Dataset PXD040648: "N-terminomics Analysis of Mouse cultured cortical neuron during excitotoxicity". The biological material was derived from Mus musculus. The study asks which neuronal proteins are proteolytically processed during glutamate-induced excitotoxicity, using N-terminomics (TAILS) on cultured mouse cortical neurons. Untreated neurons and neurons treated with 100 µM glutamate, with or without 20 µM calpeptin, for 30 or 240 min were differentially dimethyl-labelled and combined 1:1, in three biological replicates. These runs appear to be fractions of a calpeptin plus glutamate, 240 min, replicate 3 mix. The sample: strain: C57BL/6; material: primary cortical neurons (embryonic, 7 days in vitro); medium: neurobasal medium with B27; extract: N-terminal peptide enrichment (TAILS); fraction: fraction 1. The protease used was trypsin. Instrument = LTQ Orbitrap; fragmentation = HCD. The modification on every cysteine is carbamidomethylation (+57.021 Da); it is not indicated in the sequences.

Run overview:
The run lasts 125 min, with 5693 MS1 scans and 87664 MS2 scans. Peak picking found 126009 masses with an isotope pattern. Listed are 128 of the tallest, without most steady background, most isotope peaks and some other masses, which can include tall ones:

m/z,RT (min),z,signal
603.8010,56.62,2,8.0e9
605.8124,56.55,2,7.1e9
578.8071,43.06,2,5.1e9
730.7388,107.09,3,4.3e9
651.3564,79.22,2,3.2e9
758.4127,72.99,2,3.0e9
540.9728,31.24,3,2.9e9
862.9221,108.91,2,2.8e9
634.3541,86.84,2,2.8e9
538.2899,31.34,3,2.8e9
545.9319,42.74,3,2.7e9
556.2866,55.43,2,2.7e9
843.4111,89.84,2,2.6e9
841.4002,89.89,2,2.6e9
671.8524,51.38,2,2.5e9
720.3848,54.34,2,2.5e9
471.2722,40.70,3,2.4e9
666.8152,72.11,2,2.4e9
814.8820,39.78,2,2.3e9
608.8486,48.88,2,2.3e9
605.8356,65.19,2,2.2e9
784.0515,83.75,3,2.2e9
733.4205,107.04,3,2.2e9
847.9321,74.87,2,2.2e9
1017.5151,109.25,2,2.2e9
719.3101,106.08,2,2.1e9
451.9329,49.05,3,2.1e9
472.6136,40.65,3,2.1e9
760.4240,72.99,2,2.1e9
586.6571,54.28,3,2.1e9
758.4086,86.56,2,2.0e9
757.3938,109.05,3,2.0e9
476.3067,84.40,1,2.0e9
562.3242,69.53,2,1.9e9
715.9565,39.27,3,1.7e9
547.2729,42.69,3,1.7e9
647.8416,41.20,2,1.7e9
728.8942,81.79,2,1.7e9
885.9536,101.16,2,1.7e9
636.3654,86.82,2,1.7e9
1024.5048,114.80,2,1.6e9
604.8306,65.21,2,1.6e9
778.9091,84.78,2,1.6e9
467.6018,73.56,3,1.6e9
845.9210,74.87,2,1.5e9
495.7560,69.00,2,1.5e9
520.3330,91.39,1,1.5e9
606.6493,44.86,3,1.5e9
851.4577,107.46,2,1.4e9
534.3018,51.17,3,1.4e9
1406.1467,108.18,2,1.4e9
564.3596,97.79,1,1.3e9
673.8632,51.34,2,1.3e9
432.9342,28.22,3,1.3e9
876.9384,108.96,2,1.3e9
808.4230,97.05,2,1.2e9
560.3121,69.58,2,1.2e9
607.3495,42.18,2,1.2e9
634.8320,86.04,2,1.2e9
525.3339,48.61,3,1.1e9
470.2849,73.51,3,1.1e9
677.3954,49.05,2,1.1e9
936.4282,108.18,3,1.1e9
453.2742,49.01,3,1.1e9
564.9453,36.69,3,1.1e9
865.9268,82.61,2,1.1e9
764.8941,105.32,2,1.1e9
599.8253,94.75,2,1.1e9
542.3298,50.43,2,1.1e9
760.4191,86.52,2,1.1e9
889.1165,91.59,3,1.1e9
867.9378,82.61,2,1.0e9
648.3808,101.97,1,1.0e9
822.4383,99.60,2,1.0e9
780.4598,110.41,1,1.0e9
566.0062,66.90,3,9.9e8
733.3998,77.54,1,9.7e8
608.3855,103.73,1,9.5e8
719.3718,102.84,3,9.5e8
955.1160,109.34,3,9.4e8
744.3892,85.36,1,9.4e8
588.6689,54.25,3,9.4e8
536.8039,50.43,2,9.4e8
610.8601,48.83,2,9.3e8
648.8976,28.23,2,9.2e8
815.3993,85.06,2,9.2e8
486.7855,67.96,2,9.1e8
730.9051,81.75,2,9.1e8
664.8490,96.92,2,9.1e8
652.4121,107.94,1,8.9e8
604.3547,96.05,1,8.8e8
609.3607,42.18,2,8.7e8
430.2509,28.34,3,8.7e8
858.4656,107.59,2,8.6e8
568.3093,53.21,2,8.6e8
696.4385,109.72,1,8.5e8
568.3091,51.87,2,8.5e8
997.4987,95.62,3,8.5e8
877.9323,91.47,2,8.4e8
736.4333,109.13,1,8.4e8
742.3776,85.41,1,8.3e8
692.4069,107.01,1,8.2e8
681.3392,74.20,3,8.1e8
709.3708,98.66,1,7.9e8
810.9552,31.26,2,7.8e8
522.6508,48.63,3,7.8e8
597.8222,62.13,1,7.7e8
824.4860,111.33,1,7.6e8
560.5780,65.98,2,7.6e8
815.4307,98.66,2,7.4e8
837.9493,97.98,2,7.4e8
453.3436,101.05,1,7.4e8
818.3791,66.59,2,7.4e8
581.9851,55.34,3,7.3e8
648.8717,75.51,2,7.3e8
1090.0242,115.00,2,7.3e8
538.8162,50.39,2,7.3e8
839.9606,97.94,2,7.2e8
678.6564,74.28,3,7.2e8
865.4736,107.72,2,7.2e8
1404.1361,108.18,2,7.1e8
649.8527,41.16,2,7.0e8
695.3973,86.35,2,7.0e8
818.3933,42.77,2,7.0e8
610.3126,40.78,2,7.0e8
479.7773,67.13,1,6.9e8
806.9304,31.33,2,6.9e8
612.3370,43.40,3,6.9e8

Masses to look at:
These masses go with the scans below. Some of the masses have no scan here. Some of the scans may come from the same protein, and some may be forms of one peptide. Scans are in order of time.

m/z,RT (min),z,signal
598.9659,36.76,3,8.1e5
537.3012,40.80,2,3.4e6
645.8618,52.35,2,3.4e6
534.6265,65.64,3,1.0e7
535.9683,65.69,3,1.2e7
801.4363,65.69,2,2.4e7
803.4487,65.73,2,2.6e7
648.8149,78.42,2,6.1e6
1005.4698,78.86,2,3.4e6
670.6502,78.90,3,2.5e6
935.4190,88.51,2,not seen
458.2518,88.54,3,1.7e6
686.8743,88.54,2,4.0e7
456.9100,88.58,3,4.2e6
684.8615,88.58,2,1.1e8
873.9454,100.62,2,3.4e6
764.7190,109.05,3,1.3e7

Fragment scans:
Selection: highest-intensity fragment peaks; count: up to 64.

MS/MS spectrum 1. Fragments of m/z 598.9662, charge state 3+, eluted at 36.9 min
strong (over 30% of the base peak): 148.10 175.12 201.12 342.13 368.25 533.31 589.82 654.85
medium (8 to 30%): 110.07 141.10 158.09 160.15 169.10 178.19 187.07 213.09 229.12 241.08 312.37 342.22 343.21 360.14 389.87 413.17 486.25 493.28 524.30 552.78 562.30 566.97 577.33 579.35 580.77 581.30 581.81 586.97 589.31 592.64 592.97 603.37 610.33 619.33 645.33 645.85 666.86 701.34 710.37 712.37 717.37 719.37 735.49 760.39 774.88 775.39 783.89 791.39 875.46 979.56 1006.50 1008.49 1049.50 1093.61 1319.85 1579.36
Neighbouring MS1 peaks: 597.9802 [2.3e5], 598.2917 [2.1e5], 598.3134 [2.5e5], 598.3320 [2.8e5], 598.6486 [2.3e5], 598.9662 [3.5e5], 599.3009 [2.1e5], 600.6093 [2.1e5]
Peaks accounted for: {"y1-NH3": 158.09, "y1": 175.12, "int(AD)": 187.07, "a2": 201.12, "b2": 229.12, "y5 2+": 368.25, "y9-H2O 2+": 524.30, "y9 2+": 533.31, "y4": 579.35, "y10-H2O 2+": 581.81, "p-H2O 3+": 592.97, "y11-H2O 2+": 610.33, "y11 2+": 619.33, "y12-H2O 2+": 645.85, "y12 2+": 654.85, "y13-H2O 2+": 710.37, "y13 2+": 719.37, "y5": 735.49, "y14-H2O 2+": 774.88, "y14-NH3 2+": 775.39, "y14 2+": 783.89}
First choice: DLEEAGDSGADK[Dimethyl]K[Dimethyl]FTR, probability 90%

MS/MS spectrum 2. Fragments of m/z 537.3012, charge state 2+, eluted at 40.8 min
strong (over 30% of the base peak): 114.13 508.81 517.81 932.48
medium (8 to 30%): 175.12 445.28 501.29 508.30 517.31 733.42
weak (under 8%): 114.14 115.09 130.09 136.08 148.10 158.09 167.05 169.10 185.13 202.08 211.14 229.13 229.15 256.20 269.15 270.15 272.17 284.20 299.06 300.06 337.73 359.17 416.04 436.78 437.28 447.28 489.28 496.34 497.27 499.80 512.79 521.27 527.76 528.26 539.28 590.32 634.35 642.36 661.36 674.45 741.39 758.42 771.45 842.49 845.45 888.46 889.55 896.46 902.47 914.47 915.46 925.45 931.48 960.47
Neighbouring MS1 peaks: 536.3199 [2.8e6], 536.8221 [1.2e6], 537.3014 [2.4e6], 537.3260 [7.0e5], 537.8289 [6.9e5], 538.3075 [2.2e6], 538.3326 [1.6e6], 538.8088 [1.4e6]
Peaks accounted for: {"a1": 114.13, "y1-NH3": 158.09, "int(PA)": 169.10, "y1": 175.12, "int(NS)": 202.08, "b2-H2O": 211.14, "b2": 229.15, "y3-NH3": 359.17, "y4": 489.28, "int(PATLN)": 497.27, "y5": 590.32, "y6": 661.36, "y7-NH3": 741.39, "y7": 758.42, "y8": 845.45, "y9-H2O": 914.47, "y9-NH3": 915.46, "y9": 932.48}
First choice: [Dimethyl]-LSSPATLNSR, probability 90%

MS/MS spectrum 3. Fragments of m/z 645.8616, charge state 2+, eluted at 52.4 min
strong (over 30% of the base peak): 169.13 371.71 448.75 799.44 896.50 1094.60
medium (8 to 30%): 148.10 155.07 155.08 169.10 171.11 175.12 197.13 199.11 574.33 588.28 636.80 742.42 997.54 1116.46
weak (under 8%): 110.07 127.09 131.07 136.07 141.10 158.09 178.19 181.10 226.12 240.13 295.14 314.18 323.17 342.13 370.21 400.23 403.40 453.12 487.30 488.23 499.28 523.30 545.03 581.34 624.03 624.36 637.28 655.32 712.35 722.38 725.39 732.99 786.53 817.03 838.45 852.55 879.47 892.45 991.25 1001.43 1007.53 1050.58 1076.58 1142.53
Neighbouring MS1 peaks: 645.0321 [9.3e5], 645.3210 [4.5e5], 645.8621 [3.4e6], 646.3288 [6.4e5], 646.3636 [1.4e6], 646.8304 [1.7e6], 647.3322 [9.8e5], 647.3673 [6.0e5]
Peaks accounted for: {"int(PG-CO)": 127.09, "int(PA-CO)": 141.10, "int(PG)": 155.08, "y1-NH3": 158.09, "int(PA)": 169.10, "a2": 169.13, "int(PT-CO)": 171.11, "y1": 175.12, "int(PT-H2O)": 181.10, "b2": 197.13, "int(PT)": 199.11, "int(GPA)": 226.12, "int(PGPA)": 323.17, "y7 2+": 371.71, "y8 2+": 400.23, "y9 2+": 448.75, "y4": 487.30, "y10 2+": 499.28, "y5": 574.33, "y7-NH3": 725.39, "y7": 742.42, "y8": 799.44, "y9-NH3": 879.47, "y9": 896.50, "y10": 997.54, "y11": 1094.60}
First choice: PVPTPGPASAQLR, probability 99%

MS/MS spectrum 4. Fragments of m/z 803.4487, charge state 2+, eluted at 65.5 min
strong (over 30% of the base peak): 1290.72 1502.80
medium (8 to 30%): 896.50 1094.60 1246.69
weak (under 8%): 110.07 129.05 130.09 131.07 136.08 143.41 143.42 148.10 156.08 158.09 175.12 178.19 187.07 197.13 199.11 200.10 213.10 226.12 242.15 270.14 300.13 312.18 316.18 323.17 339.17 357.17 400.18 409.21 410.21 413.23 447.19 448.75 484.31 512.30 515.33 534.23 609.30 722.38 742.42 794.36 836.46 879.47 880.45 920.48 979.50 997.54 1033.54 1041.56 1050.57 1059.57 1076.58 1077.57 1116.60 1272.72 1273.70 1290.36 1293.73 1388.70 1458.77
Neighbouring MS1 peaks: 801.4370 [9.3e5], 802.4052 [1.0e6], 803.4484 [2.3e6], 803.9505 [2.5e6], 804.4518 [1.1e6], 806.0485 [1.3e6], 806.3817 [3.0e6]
Compared with scan 3, the neutral mass is about 315.17 Da heavier. Recurring here: scan 3's y1, y7, y9, y9 2+, y10 and y11. Moved by the same mass: that scan's b2 to 512.30 (b5 here).
Peaks accounted for: {"y1-NH3": 158.09, "y1": 175.12, "int(PV)": 197.13, "int(PT)": 199.11, "int(AQ)": 200.10, "int(GPA)": 226.12, "int(QL)": 242.15, "b3": 316.18, "int(PGPA)": 323.17, "int(PDPV)": 409.21, "b4": 413.23, "y9 2+": 448.75, "a5": 484.31, "b5": 512.30, "y7": 742.42, "y9-NH3": 879.47, "y9": 896.50, "y10": 997.54, "y11-H2O": 1076.58, "y11-NH3": 1077.57, "y11": 1094.60, "y13-NH3": 1273.70, "y13": 1290.72, "y15": 1502.80}
First choice: [Dimethyl:2H(4)]-APDPVPTPGPASAQLR, probability 90%

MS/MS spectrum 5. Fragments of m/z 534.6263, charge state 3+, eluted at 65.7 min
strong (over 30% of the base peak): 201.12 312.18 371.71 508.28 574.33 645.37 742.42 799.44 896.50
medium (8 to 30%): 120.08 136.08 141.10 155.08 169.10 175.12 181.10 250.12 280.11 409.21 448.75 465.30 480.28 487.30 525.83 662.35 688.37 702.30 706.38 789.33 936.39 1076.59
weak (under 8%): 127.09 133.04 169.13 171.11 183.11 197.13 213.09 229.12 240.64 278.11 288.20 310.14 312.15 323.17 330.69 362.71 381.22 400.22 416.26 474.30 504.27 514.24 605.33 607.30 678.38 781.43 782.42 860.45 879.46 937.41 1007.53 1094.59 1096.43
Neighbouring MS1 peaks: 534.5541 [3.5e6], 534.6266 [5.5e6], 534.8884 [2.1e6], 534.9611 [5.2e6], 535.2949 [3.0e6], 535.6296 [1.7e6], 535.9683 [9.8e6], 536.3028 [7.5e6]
Compared with scan 4, this peptide measures about 4.03 Da lighter. Shared peaks include that scan's y1, y7, y9, y9 2+ and y11. Shifted by that mass: that scan's b4 to 409.21, b5 to 508.28.
Peaks accounted for: {"int(PG-CO)": 127.09, "int(PA-CO)": 141.10, "int(PG)": 155.08, "int(PA)": 169.10, "a2": 169.13, "y1": 175.12, "b2": 197.13, "int(PD)": 213.09, "y2": 288.20, "int(PDP)": 310.14, "int(PGPA)": 323.17, "y7-H2O 2+": 362.71, "y7 2+": 371.71, "a4": 381.22, "y8 2+": 400.22, "b4": 409.21, "y3": 416.26, "y9 2+": 448.75, "a5": 480.28, "y4": 487.30, "b5": 508.28, "y5": 574.33, "b6": 605.33, "y6": 645.37, "a7": 678.38, "b7-H2O": 688.37, "b7": 706.38, "y7": 742.42, "y8-H2O": 781.43, "y8-NH3": 782.42, "y8": 799.44, "b9": 860.45, "y9": 896.50, "y11-H2O": 1076.59, "y11": 1094.59}
First choice: [Dimethyl]-APDPVPTPGPASAQLR, probability 90%

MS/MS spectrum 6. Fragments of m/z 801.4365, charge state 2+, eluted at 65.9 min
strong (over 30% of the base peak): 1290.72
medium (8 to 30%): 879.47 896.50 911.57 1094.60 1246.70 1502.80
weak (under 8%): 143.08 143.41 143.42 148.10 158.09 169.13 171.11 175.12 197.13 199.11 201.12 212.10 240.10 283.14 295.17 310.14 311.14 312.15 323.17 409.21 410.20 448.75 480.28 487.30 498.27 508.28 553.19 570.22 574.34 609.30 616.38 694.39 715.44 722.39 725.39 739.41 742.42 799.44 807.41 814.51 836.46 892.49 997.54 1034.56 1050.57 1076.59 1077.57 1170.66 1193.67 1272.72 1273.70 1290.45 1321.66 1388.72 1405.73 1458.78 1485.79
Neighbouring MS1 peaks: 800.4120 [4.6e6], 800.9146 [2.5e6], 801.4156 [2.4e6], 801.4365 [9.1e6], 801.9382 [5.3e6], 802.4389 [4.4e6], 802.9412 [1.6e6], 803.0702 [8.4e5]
The same neutral mass as scan 5, in a different charge state and at about the same time. Recurring here: scan 5's y1, y4, y5, y7, y8, y9, y9 2+ and y11.
Peaks accounted for: {"y1-NH3": 158.09, "a2": 169.13, "int(PT-CO)": 171.11, "y1": 175.12, "b2": 197.13, "int(PT)": 199.11, "int(PDP)": 310.14, "b3": 312.15, "int(PGPA)": 323.17, "b4": 409.21, "int(PGPAS)": 410.20, "y9 2+": 448.75, "a5": 480.28, "y4": 487.30, "b5": 508.28, "y5": 574.34, "y7-NH3": 725.39, "y7": 742.42, "y8": 799.44, "y9-NH3": 879.47, "y9": 896.50, "y10": 997.54, "y11-H2O": 1076.59, "y11-NH3": 1077.57, "y11": 1094.60, "y12": 1193.67, "y13-H2O": 1272.72, "y13-NH3": 1273.70, "y13": 1290.72, "y14-NH3": 1388.72, "y14": 1405.73, "y15-NH3": 1485.79, "y15": 1502.80}
First choice: [Dimethyl]-APDPVPTPGPASAQLR, probability 90%

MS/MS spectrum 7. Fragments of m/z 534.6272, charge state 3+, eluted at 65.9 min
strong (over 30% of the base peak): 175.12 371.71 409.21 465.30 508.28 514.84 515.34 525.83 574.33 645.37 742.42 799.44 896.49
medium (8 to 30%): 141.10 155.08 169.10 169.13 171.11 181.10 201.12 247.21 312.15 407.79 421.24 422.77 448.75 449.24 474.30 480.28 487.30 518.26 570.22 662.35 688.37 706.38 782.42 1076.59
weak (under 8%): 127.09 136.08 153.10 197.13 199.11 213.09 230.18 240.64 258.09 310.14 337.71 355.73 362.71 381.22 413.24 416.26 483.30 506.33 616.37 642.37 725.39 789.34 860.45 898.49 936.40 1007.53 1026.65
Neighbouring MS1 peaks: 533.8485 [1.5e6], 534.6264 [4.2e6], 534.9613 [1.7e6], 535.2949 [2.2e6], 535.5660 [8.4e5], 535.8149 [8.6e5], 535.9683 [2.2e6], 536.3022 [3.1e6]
The same neutral mass as scan 6, at another charge and at about the same time. The peaks in common include scan 6's b5, y1, y4, y5, y7, y8, y9 and y9 2+.
Peaks accounted for: {"int(PG-CO)": 127.09, "int(PA-CO)": 141.10, "int(PG)": 155.08, "int(PA)": 169.10, "a2": 169.13, "int(PT-CO)": 171.11, "y1": 175.12, "int(PT-H2O)": 181.10, "b2": 197.13, "int(PT)": 199.11, "int(PD)": 213.09, "int(PDP)": 310.14, "y7-H2O 2+": 362.71, "y7 2+": 371.71, "a4": 381.22, "b4": 409.21, "y3": 416.26, "y9 2+": 448.75, "a5": 480.28, "y4": 487.30, "b5": 508.28, "y5": 574.33, "y6": 645.37, "b7-H2O": 688.37, "b7": 706.38, "y7-NH3": 725.39, "y7": 742.42, "y8-NH3": 782.42, "y8": 799.44, "b9": 860.45, "y9": 896.49, "y11-H2O": 1076.59}
First choice: [Dimethyl]-APDPVPTPGPASAQLR, probability 90%

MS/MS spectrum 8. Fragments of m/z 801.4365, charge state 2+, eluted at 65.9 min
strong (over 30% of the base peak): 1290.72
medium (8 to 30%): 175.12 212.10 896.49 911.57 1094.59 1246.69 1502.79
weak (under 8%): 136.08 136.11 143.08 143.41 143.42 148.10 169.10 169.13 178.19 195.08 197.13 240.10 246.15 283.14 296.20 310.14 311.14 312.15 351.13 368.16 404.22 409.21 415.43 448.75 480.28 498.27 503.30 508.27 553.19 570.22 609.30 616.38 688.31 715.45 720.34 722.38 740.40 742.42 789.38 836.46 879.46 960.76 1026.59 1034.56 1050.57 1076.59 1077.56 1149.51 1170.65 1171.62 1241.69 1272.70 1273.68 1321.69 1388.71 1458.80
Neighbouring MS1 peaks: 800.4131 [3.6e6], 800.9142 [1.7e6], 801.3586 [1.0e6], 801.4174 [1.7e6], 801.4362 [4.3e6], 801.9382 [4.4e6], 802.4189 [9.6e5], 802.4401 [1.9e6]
The same precursor as scan 6 and at about the same time. Recurring here: scan 6's b5, y1, y7, y9, y9 2+, y11, y13 and y15.
Peaks accounted for: {"int(PA)": 169.10, "a2": 169.13, "y1": 175.12, "b2": 197.13, "int(PDP)": 310.14, "b3": 312.15, "b4": 409.21, "y9 2+": 448.75, "a5": 480.28, "b5": 508.27, "y7": 742.42, "y9-NH3": 879.46, "y9": 896.49, "y11-H2O": 1076.59, "y11-NH3": 1077.56, "y11": 1094.59, "y13-H2O": 1272.70, "y13-NH3": 1273.68, "y13": 1290.72, "y14-NH3": 1388.71, "y15": 1502.79}
First choice: [Dimethyl]-APDPVPTPGPASAQLR, probability 90%

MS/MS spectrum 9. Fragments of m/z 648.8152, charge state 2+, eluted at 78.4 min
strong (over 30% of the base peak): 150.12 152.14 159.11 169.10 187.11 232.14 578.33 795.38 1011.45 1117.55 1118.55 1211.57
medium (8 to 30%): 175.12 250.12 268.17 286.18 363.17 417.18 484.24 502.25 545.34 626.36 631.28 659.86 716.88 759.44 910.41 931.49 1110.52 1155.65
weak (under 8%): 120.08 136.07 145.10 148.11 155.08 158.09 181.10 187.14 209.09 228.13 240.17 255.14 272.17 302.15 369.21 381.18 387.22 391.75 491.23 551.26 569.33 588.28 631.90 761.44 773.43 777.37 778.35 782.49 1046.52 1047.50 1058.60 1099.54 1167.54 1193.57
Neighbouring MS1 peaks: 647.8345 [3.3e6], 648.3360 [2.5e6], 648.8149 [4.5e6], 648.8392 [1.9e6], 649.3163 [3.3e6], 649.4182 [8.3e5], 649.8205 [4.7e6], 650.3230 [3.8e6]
Peaks accounted for: {"imm F": 120.08, "int(PG)": 155.08, "y1-NH3": 158.09, "a2": 159.11, "b2-H2O": 169.10, "y1": 175.12, "b2": 187.11, "y2": 232.14, "b3-H2O": 268.17, "b3": 286.18, "int(FPG)": 302.15, "b4-H2O": 369.21, "b4": 387.22, "int(DFPG)": 417.18, "b5-H2O": 484.24, "b5": 502.25, "y5": 551.26, "y6-NH3": 631.28, "y7-H2O": 777.37, "y7-NH3": 778.35, "y7": 795.38, "y8": 910.41, "y9": 1011.45, "y10": 1110.52, "y11": 1211.57}
First choice: [Dimethyl]-GTVTDFPGFDGR, probability 90%

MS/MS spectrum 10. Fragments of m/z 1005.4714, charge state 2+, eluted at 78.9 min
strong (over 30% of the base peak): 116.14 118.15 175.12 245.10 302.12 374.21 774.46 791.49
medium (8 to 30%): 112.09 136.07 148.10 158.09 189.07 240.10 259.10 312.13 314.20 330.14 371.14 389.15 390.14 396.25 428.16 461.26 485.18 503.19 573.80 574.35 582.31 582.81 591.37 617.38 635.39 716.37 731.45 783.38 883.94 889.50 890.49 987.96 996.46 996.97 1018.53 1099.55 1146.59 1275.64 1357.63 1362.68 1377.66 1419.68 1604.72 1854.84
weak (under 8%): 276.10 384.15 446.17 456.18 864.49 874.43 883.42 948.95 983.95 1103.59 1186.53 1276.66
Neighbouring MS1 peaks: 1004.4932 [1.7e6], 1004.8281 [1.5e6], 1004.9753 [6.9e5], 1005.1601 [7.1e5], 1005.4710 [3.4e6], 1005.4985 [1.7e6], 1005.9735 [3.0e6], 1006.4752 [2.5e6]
Peaks accounted for: {"imm R-NH3": 112.09, "y1-NH3": 158.09, "y1": 175.12, "int(MG)": 189.07, "b2": 245.10, "int(GSGG)": 259.10, "int(MGS)": 276.10, "b3": 302.12, "y2-NH3": 314.20, "b4-H2O": 371.14, "b4": 389.15, "b5-H2O": 428.16, "b5": 446.17, "y3-NH3": 461.26, "b6-H2O": 485.18, "b6": 503.19, "y9-NH3 2+": 573.80, "y4-NH3": 574.35, "y9 2+": 582.31, "y9 2+ M+1": 582.81, "y4": 591.37, "y6-NH3": 774.46, "y6": 791.49, "y17 2+": 883.42, "y7-NH3": 889.50, "y18 2+": 948.95, "p-H2O 2+": 996.46, "p-H2O 2+ M+1": 996.97, "y8-NH3": 1018.53, "y9-NH3": 1146.59, "y10-NH3": 1275.64, "y11-NH3": 1362.68, "y12-NH3": 1419.68}
First choice: [Acetyl]-AMGSGGAGSEQEDTVLFRR, probability 99%

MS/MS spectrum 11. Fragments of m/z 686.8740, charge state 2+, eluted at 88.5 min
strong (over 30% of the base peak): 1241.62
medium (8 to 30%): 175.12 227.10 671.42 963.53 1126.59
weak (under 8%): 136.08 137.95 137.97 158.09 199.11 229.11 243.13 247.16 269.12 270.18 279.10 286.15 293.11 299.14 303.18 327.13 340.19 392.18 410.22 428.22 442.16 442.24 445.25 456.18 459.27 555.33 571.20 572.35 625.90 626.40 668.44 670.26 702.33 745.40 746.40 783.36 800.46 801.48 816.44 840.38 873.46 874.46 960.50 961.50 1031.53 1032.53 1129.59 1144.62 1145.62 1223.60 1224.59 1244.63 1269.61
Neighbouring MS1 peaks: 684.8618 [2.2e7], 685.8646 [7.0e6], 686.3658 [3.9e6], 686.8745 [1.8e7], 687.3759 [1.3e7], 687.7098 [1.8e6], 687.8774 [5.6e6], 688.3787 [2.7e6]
Peaks accounted for: {"imm Y": 136.08, "y1-NH3": 158.09, "y1": 175.12, "b2": 247.16, "int(VLG)": 270.18, "int(DY)": 279.10, "y2-NH3": 286.15, "int(YE)": 293.11, "int(YY-CO)": 299.14, "y2": 303.18, "int(YY)": 327.13, "int(YEV)": 392.18, "b3": 410.22, "int(DYY)": 442.16, "y4-NH3": 442.24, "int(YYE)": 456.18, "y4": 459.27, "y5-NH3": 555.33, "int(DYYE)": 571.20, "y5": 572.35, "y6": 671.42, "b5": 702.33, "y7": 800.46, "y8": 963.53, "y9": 1126.59, "y10-H2O": 1223.60, "y10-NH3": 1224.59, "y10": 1241.62}
First choice: [Dimethyl:2H(4)]-VDYYEVLGVQR, probability 90%

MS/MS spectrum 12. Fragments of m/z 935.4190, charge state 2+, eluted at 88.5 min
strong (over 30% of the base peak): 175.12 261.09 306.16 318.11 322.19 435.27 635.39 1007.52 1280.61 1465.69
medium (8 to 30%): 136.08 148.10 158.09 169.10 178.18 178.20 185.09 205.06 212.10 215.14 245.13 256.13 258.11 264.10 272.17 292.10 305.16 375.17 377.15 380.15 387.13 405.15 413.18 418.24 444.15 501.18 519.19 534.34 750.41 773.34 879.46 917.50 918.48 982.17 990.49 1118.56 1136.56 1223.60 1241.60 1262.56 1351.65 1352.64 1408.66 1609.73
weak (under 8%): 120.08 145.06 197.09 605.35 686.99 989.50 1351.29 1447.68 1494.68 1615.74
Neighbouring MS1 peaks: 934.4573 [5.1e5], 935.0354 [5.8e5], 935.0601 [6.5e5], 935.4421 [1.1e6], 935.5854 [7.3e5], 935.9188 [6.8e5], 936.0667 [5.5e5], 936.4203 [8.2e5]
Peaks accounted for: {"imm F": 120.08, "int(GS)": 145.06, "y1-NH3": 158.09, "y1": 175.12, "b2-CH4SO": 197.09, "int(M[Oxidation]G)": 205.06, "b2": 261.09, "int(M[Oxidation]GS)": 292.10, "y2-NH3": 305.16, "b3": 318.11, "y2": 322.19, "a4": 377.15, "b4-H2O": 387.13, "b4": 405.15, "y3-NH3": 418.24, "y3": 435.27, "b5-H2O": 444.15, "b6-H2O": 501.18, "b6": 519.19, "y4": 534.34, "y5": 635.39, "y6": 750.41, "y7": 879.46, "y8-H2O": 989.50, "y8-NH3": 990.49, "y8": 1007.52, "y9-H2O": 1118.56, "y9": 1136.56, "y10": 1223.60, "y11": 1280.61, "y12": 1351.65, "y13": 1408.66, "y14-H2O": 1447.68, "y14": 1465.69, "y16": 1609.73}
First choice: [Acetyl]-AM[Oxidation]GSGGAGSEQEDTVLFR, probability 99%

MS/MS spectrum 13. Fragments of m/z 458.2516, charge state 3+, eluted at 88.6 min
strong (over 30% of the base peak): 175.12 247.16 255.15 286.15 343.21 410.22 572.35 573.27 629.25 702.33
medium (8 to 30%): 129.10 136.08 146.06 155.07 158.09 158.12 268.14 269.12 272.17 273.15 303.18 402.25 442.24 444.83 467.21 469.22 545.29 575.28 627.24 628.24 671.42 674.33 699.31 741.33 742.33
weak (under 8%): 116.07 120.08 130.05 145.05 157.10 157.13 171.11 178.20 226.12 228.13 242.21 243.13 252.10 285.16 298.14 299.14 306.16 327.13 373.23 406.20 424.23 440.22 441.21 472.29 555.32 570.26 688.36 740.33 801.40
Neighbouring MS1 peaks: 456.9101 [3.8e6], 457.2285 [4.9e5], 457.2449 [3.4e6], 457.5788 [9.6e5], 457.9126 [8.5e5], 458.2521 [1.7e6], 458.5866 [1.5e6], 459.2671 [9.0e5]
The same neutral mass as scan 11, in a different charge state and at about the same time. Recurring here: scan 11's b2, b3, b5, y1, y2, y5 and y6.
Peaks accounted for: {"int(GV-CO)": 129.10, "imm Y": 136.08, "int(GV)": 157.10, "y1-NH3": 158.09, "int(LG)": 171.11, "y1": 175.12, "int(VQ)": 228.13, "b2": 247.16, "int(GVQ)": 285.16, "y2-NH3": 286.15, "int(YY-CO)": 299.14, "y2": 303.18, "int(YY)": 327.13, "y3": 402.25, "b3": 410.22, "y4-NH3": 442.24, "y5-NH3": 555.32, "y5": 572.35, "y6": 671.42, "a5": 674.33, "b5": 702.33, "b6": 801.40}
First choice: [Dimethyl:2H(4)]-VDYYEVLGVQR, probability 90%

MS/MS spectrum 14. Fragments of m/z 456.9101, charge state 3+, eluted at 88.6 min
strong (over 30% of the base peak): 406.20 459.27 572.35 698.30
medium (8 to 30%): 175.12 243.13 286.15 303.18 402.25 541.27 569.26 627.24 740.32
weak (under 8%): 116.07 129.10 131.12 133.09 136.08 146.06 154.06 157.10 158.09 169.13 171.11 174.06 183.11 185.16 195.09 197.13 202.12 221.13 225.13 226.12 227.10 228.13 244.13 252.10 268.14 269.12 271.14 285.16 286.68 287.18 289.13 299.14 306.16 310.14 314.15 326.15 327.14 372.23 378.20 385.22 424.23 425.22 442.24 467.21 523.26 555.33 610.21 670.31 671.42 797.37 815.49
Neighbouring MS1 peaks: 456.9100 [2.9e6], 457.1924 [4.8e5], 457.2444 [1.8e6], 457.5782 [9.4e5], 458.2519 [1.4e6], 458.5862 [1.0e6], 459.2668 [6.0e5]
Relative to scan 13, the neutral mass is about 4.02 Da lighter. The peaks in common include scan 13's y1, y2, y3, y5 and y6. Moved by the same mass: that scan's b2 to 243.13, b3 to 406.20, b5 to 698.30, b6 to 797.37.
Peaks accounted for: {"int(GV-CO)": 129.10, "imm Y": 136.08, "int(GV)": 157.10, "y1-NH3": 158.09, "int(LG)": 171.11, "y1": 175.12, "int(VQ)": 228.13, "b2": 243.13, "int(GVQ)": 285.16, "y2-NH3": 286.15, "y5 2+": 286.68, "int(YY-CO)": 299.14, "y2": 303.18, "int(YY)": 327.14, "a3": 378.20, "y3-NH3": 385.22, "y3": 402.25, "b3": 406.20, "y4-NH3": 442.24, "y4": 459.27, "a4": 541.27, "y5-NH3": 555.33, "b4": 569.26, "y5": 572.35, "a5": 670.31, "y6": 671.42, "b5": 698.30, "b6": 797.37}
First choice: [Dimethyl]-VDYYEVLGVQR, probability 90%

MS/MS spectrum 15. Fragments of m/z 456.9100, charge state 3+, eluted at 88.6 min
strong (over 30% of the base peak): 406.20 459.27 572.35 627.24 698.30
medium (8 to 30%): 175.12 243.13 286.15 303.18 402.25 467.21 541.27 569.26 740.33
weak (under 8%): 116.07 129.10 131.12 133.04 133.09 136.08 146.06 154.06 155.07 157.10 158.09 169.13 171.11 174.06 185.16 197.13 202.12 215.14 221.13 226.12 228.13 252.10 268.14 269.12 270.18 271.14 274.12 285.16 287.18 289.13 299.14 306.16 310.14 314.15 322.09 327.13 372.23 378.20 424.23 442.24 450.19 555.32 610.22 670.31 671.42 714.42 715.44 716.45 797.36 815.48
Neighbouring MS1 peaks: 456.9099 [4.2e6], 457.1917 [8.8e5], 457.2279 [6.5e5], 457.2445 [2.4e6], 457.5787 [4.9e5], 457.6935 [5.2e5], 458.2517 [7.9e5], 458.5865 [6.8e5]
The same precursor as scan 14 and at about the same time. Recurring here: that scan's b4, b5, y1, y2, y3, y4, y5 and y6.
Peaks accounted for: {"int(GV-CO)": 129.10, "imm Y": 136.08, "int(GV)": 157.10, "y1-NH3": 158.09, "int(LG)": 171.11, "y1": 175.12, "a2": 215.14, "int(VQ)": 228.13, "b2": 243.13, "int(VLG)": 270.18, "int(GVQ)": 285.16, "y2-NH3": 286.15, "int(YY-CO)": 299.14, "y2": 303.18, "int(YY)": 327.13, "a3": 378.20, "y3": 402.25, "b3": 406.20, "y4-NH3": 442.24, "y4": 459.27, "a4": 541.27, "y5-NH3": 555.32, "b4": 569.26, "y5": 572.35, "a5": 670.31, "y6": 671.42, "b5": 698.30}
First choice: [Dimethyl]-VDYYEVLGVQR, probability 90%

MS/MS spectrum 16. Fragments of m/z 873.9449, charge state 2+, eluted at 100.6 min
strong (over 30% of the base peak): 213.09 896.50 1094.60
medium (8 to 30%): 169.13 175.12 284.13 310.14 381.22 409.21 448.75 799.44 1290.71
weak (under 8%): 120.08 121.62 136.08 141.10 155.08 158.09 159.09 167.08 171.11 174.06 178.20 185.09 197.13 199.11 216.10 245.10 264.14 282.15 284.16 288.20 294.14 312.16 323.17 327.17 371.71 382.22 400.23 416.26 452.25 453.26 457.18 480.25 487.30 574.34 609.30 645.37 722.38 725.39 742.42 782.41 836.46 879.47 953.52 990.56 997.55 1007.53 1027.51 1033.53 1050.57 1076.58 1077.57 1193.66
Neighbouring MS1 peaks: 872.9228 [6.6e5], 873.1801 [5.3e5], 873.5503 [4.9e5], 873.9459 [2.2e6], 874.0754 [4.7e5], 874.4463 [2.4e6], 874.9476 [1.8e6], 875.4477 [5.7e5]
Relative to scan 3, the neutral mass is about 456.17 Da heavier. Recurring here: that scan's y5, y7, y8, y8 2+, y9, y9 2+, y10 and y11.
Peaks accounted for: {"int(PG)": 155.08, "y1-NH3": 158.09, "int(PV-CO)": 169.13, "int(PT-CO)": 171.11, "b1": 174.06, "y1": 175.12, "int(PD-CO)": 185.09, "int(PV)": 197.13, "int(PT)": 199.11, "int(PD)": 213.09, "b2": 245.10, "int(APD)": 284.13, "y2": 288.20, "int(PDP)": 310.14, "int(DPV)": 312.16, "int(PGPA)": 323.17, "int(PASA)": 327.17, "y8 2+": 400.23, "int(PDPV)": 409.21, "y3": 416.26, "y9 2+": 448.75, "b4": 457.18, "y4": 487.30, "y5": 574.34, "y6": 645.37, "y7-NH3": 725.39, "y7": 742.42, "y8-NH3": 782.41, "y8": 799.44, "y9-NH3": 879.47, "y9": 896.50, "y10": 997.55, "y11-H2O": 1076.58, "y11-NH3": 1077.57, "y11": 1094.60, "y12": 1193.66, "y13": 1290.71}
First choice: [Acetyl]-MAPDPVPTPGPASAQLR, probability 99%

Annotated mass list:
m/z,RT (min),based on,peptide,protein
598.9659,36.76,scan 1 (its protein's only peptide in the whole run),DLEEAGDSGADK[Dimethyl]K[Dimethyl]FTR,Gbf1 (rests on one peptide)
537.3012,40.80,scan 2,[Dimethyl]-LSSPATLNSR,"Trypsin (P00761) of Sus scrofa, a contaminant"
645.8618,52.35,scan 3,PVPTPGPASAQLR,Fads1
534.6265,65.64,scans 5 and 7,[Dimethyl]-APDPVPTPGPASAQLR,Fads1
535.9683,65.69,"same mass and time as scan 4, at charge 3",[Dimethyl:2H(4)]-APDPVPTPGPASAQLR,Fads1
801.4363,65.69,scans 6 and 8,[Dimethyl]-APDPVPTPGPASAQLR,Fads1
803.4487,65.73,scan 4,[Dimethyl:2H(4)]-APDPVPTPGPASAQLR,Fads1
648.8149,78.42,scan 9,[Dimethyl]-GTVTDFPGFDGR,Anxa5
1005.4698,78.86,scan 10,[Acetyl]-AMGSGGAGSEQEDTVLFRR,Smn1
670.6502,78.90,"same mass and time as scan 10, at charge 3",[Acetyl]-AMGSGGAGSEQEDTVLFRR,Smn1
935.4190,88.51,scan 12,[Acetyl]-AM[Oxidation]GSGGAGSEQEDTVLFR,Smn1
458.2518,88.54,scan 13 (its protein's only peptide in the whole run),[Dimethyl:2H(4)]-VDYYEVLGVQR,Dnajb6 (or a close relative) (rests on one peptide)
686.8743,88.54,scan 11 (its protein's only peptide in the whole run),[Dimethyl:2H(4)]-VDYYEVLGVQR,Dnajb6 (or a close relative) (rests on one peptide)
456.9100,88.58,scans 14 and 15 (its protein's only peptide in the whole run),[Dimethyl]-VDYYEVLGVQR,Dnajb6 (or a close relative) (rests on one peptide)
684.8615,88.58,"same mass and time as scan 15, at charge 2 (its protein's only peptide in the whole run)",[Dimethyl]-VDYYEVLGVQR,Dnajb6 (or a close relative) (rests on one peptide)
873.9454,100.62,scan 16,[Acetyl]-MAPDPVPTPGPASAQLR,Fads1
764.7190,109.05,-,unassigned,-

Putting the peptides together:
- Scans 3, 4, 5, 6, 7, 8 and 16: 3 peptides of Acyl-CoA (8-3)-desaturase (Fads1, Q920L1). These scans cover residues 1-17 of its 447 residues.
- Scans 10 and 12: 2 peptides of Survival motor neuron protein (Smn1, P97801). These scans cover residues 2-20 of its 288 residues.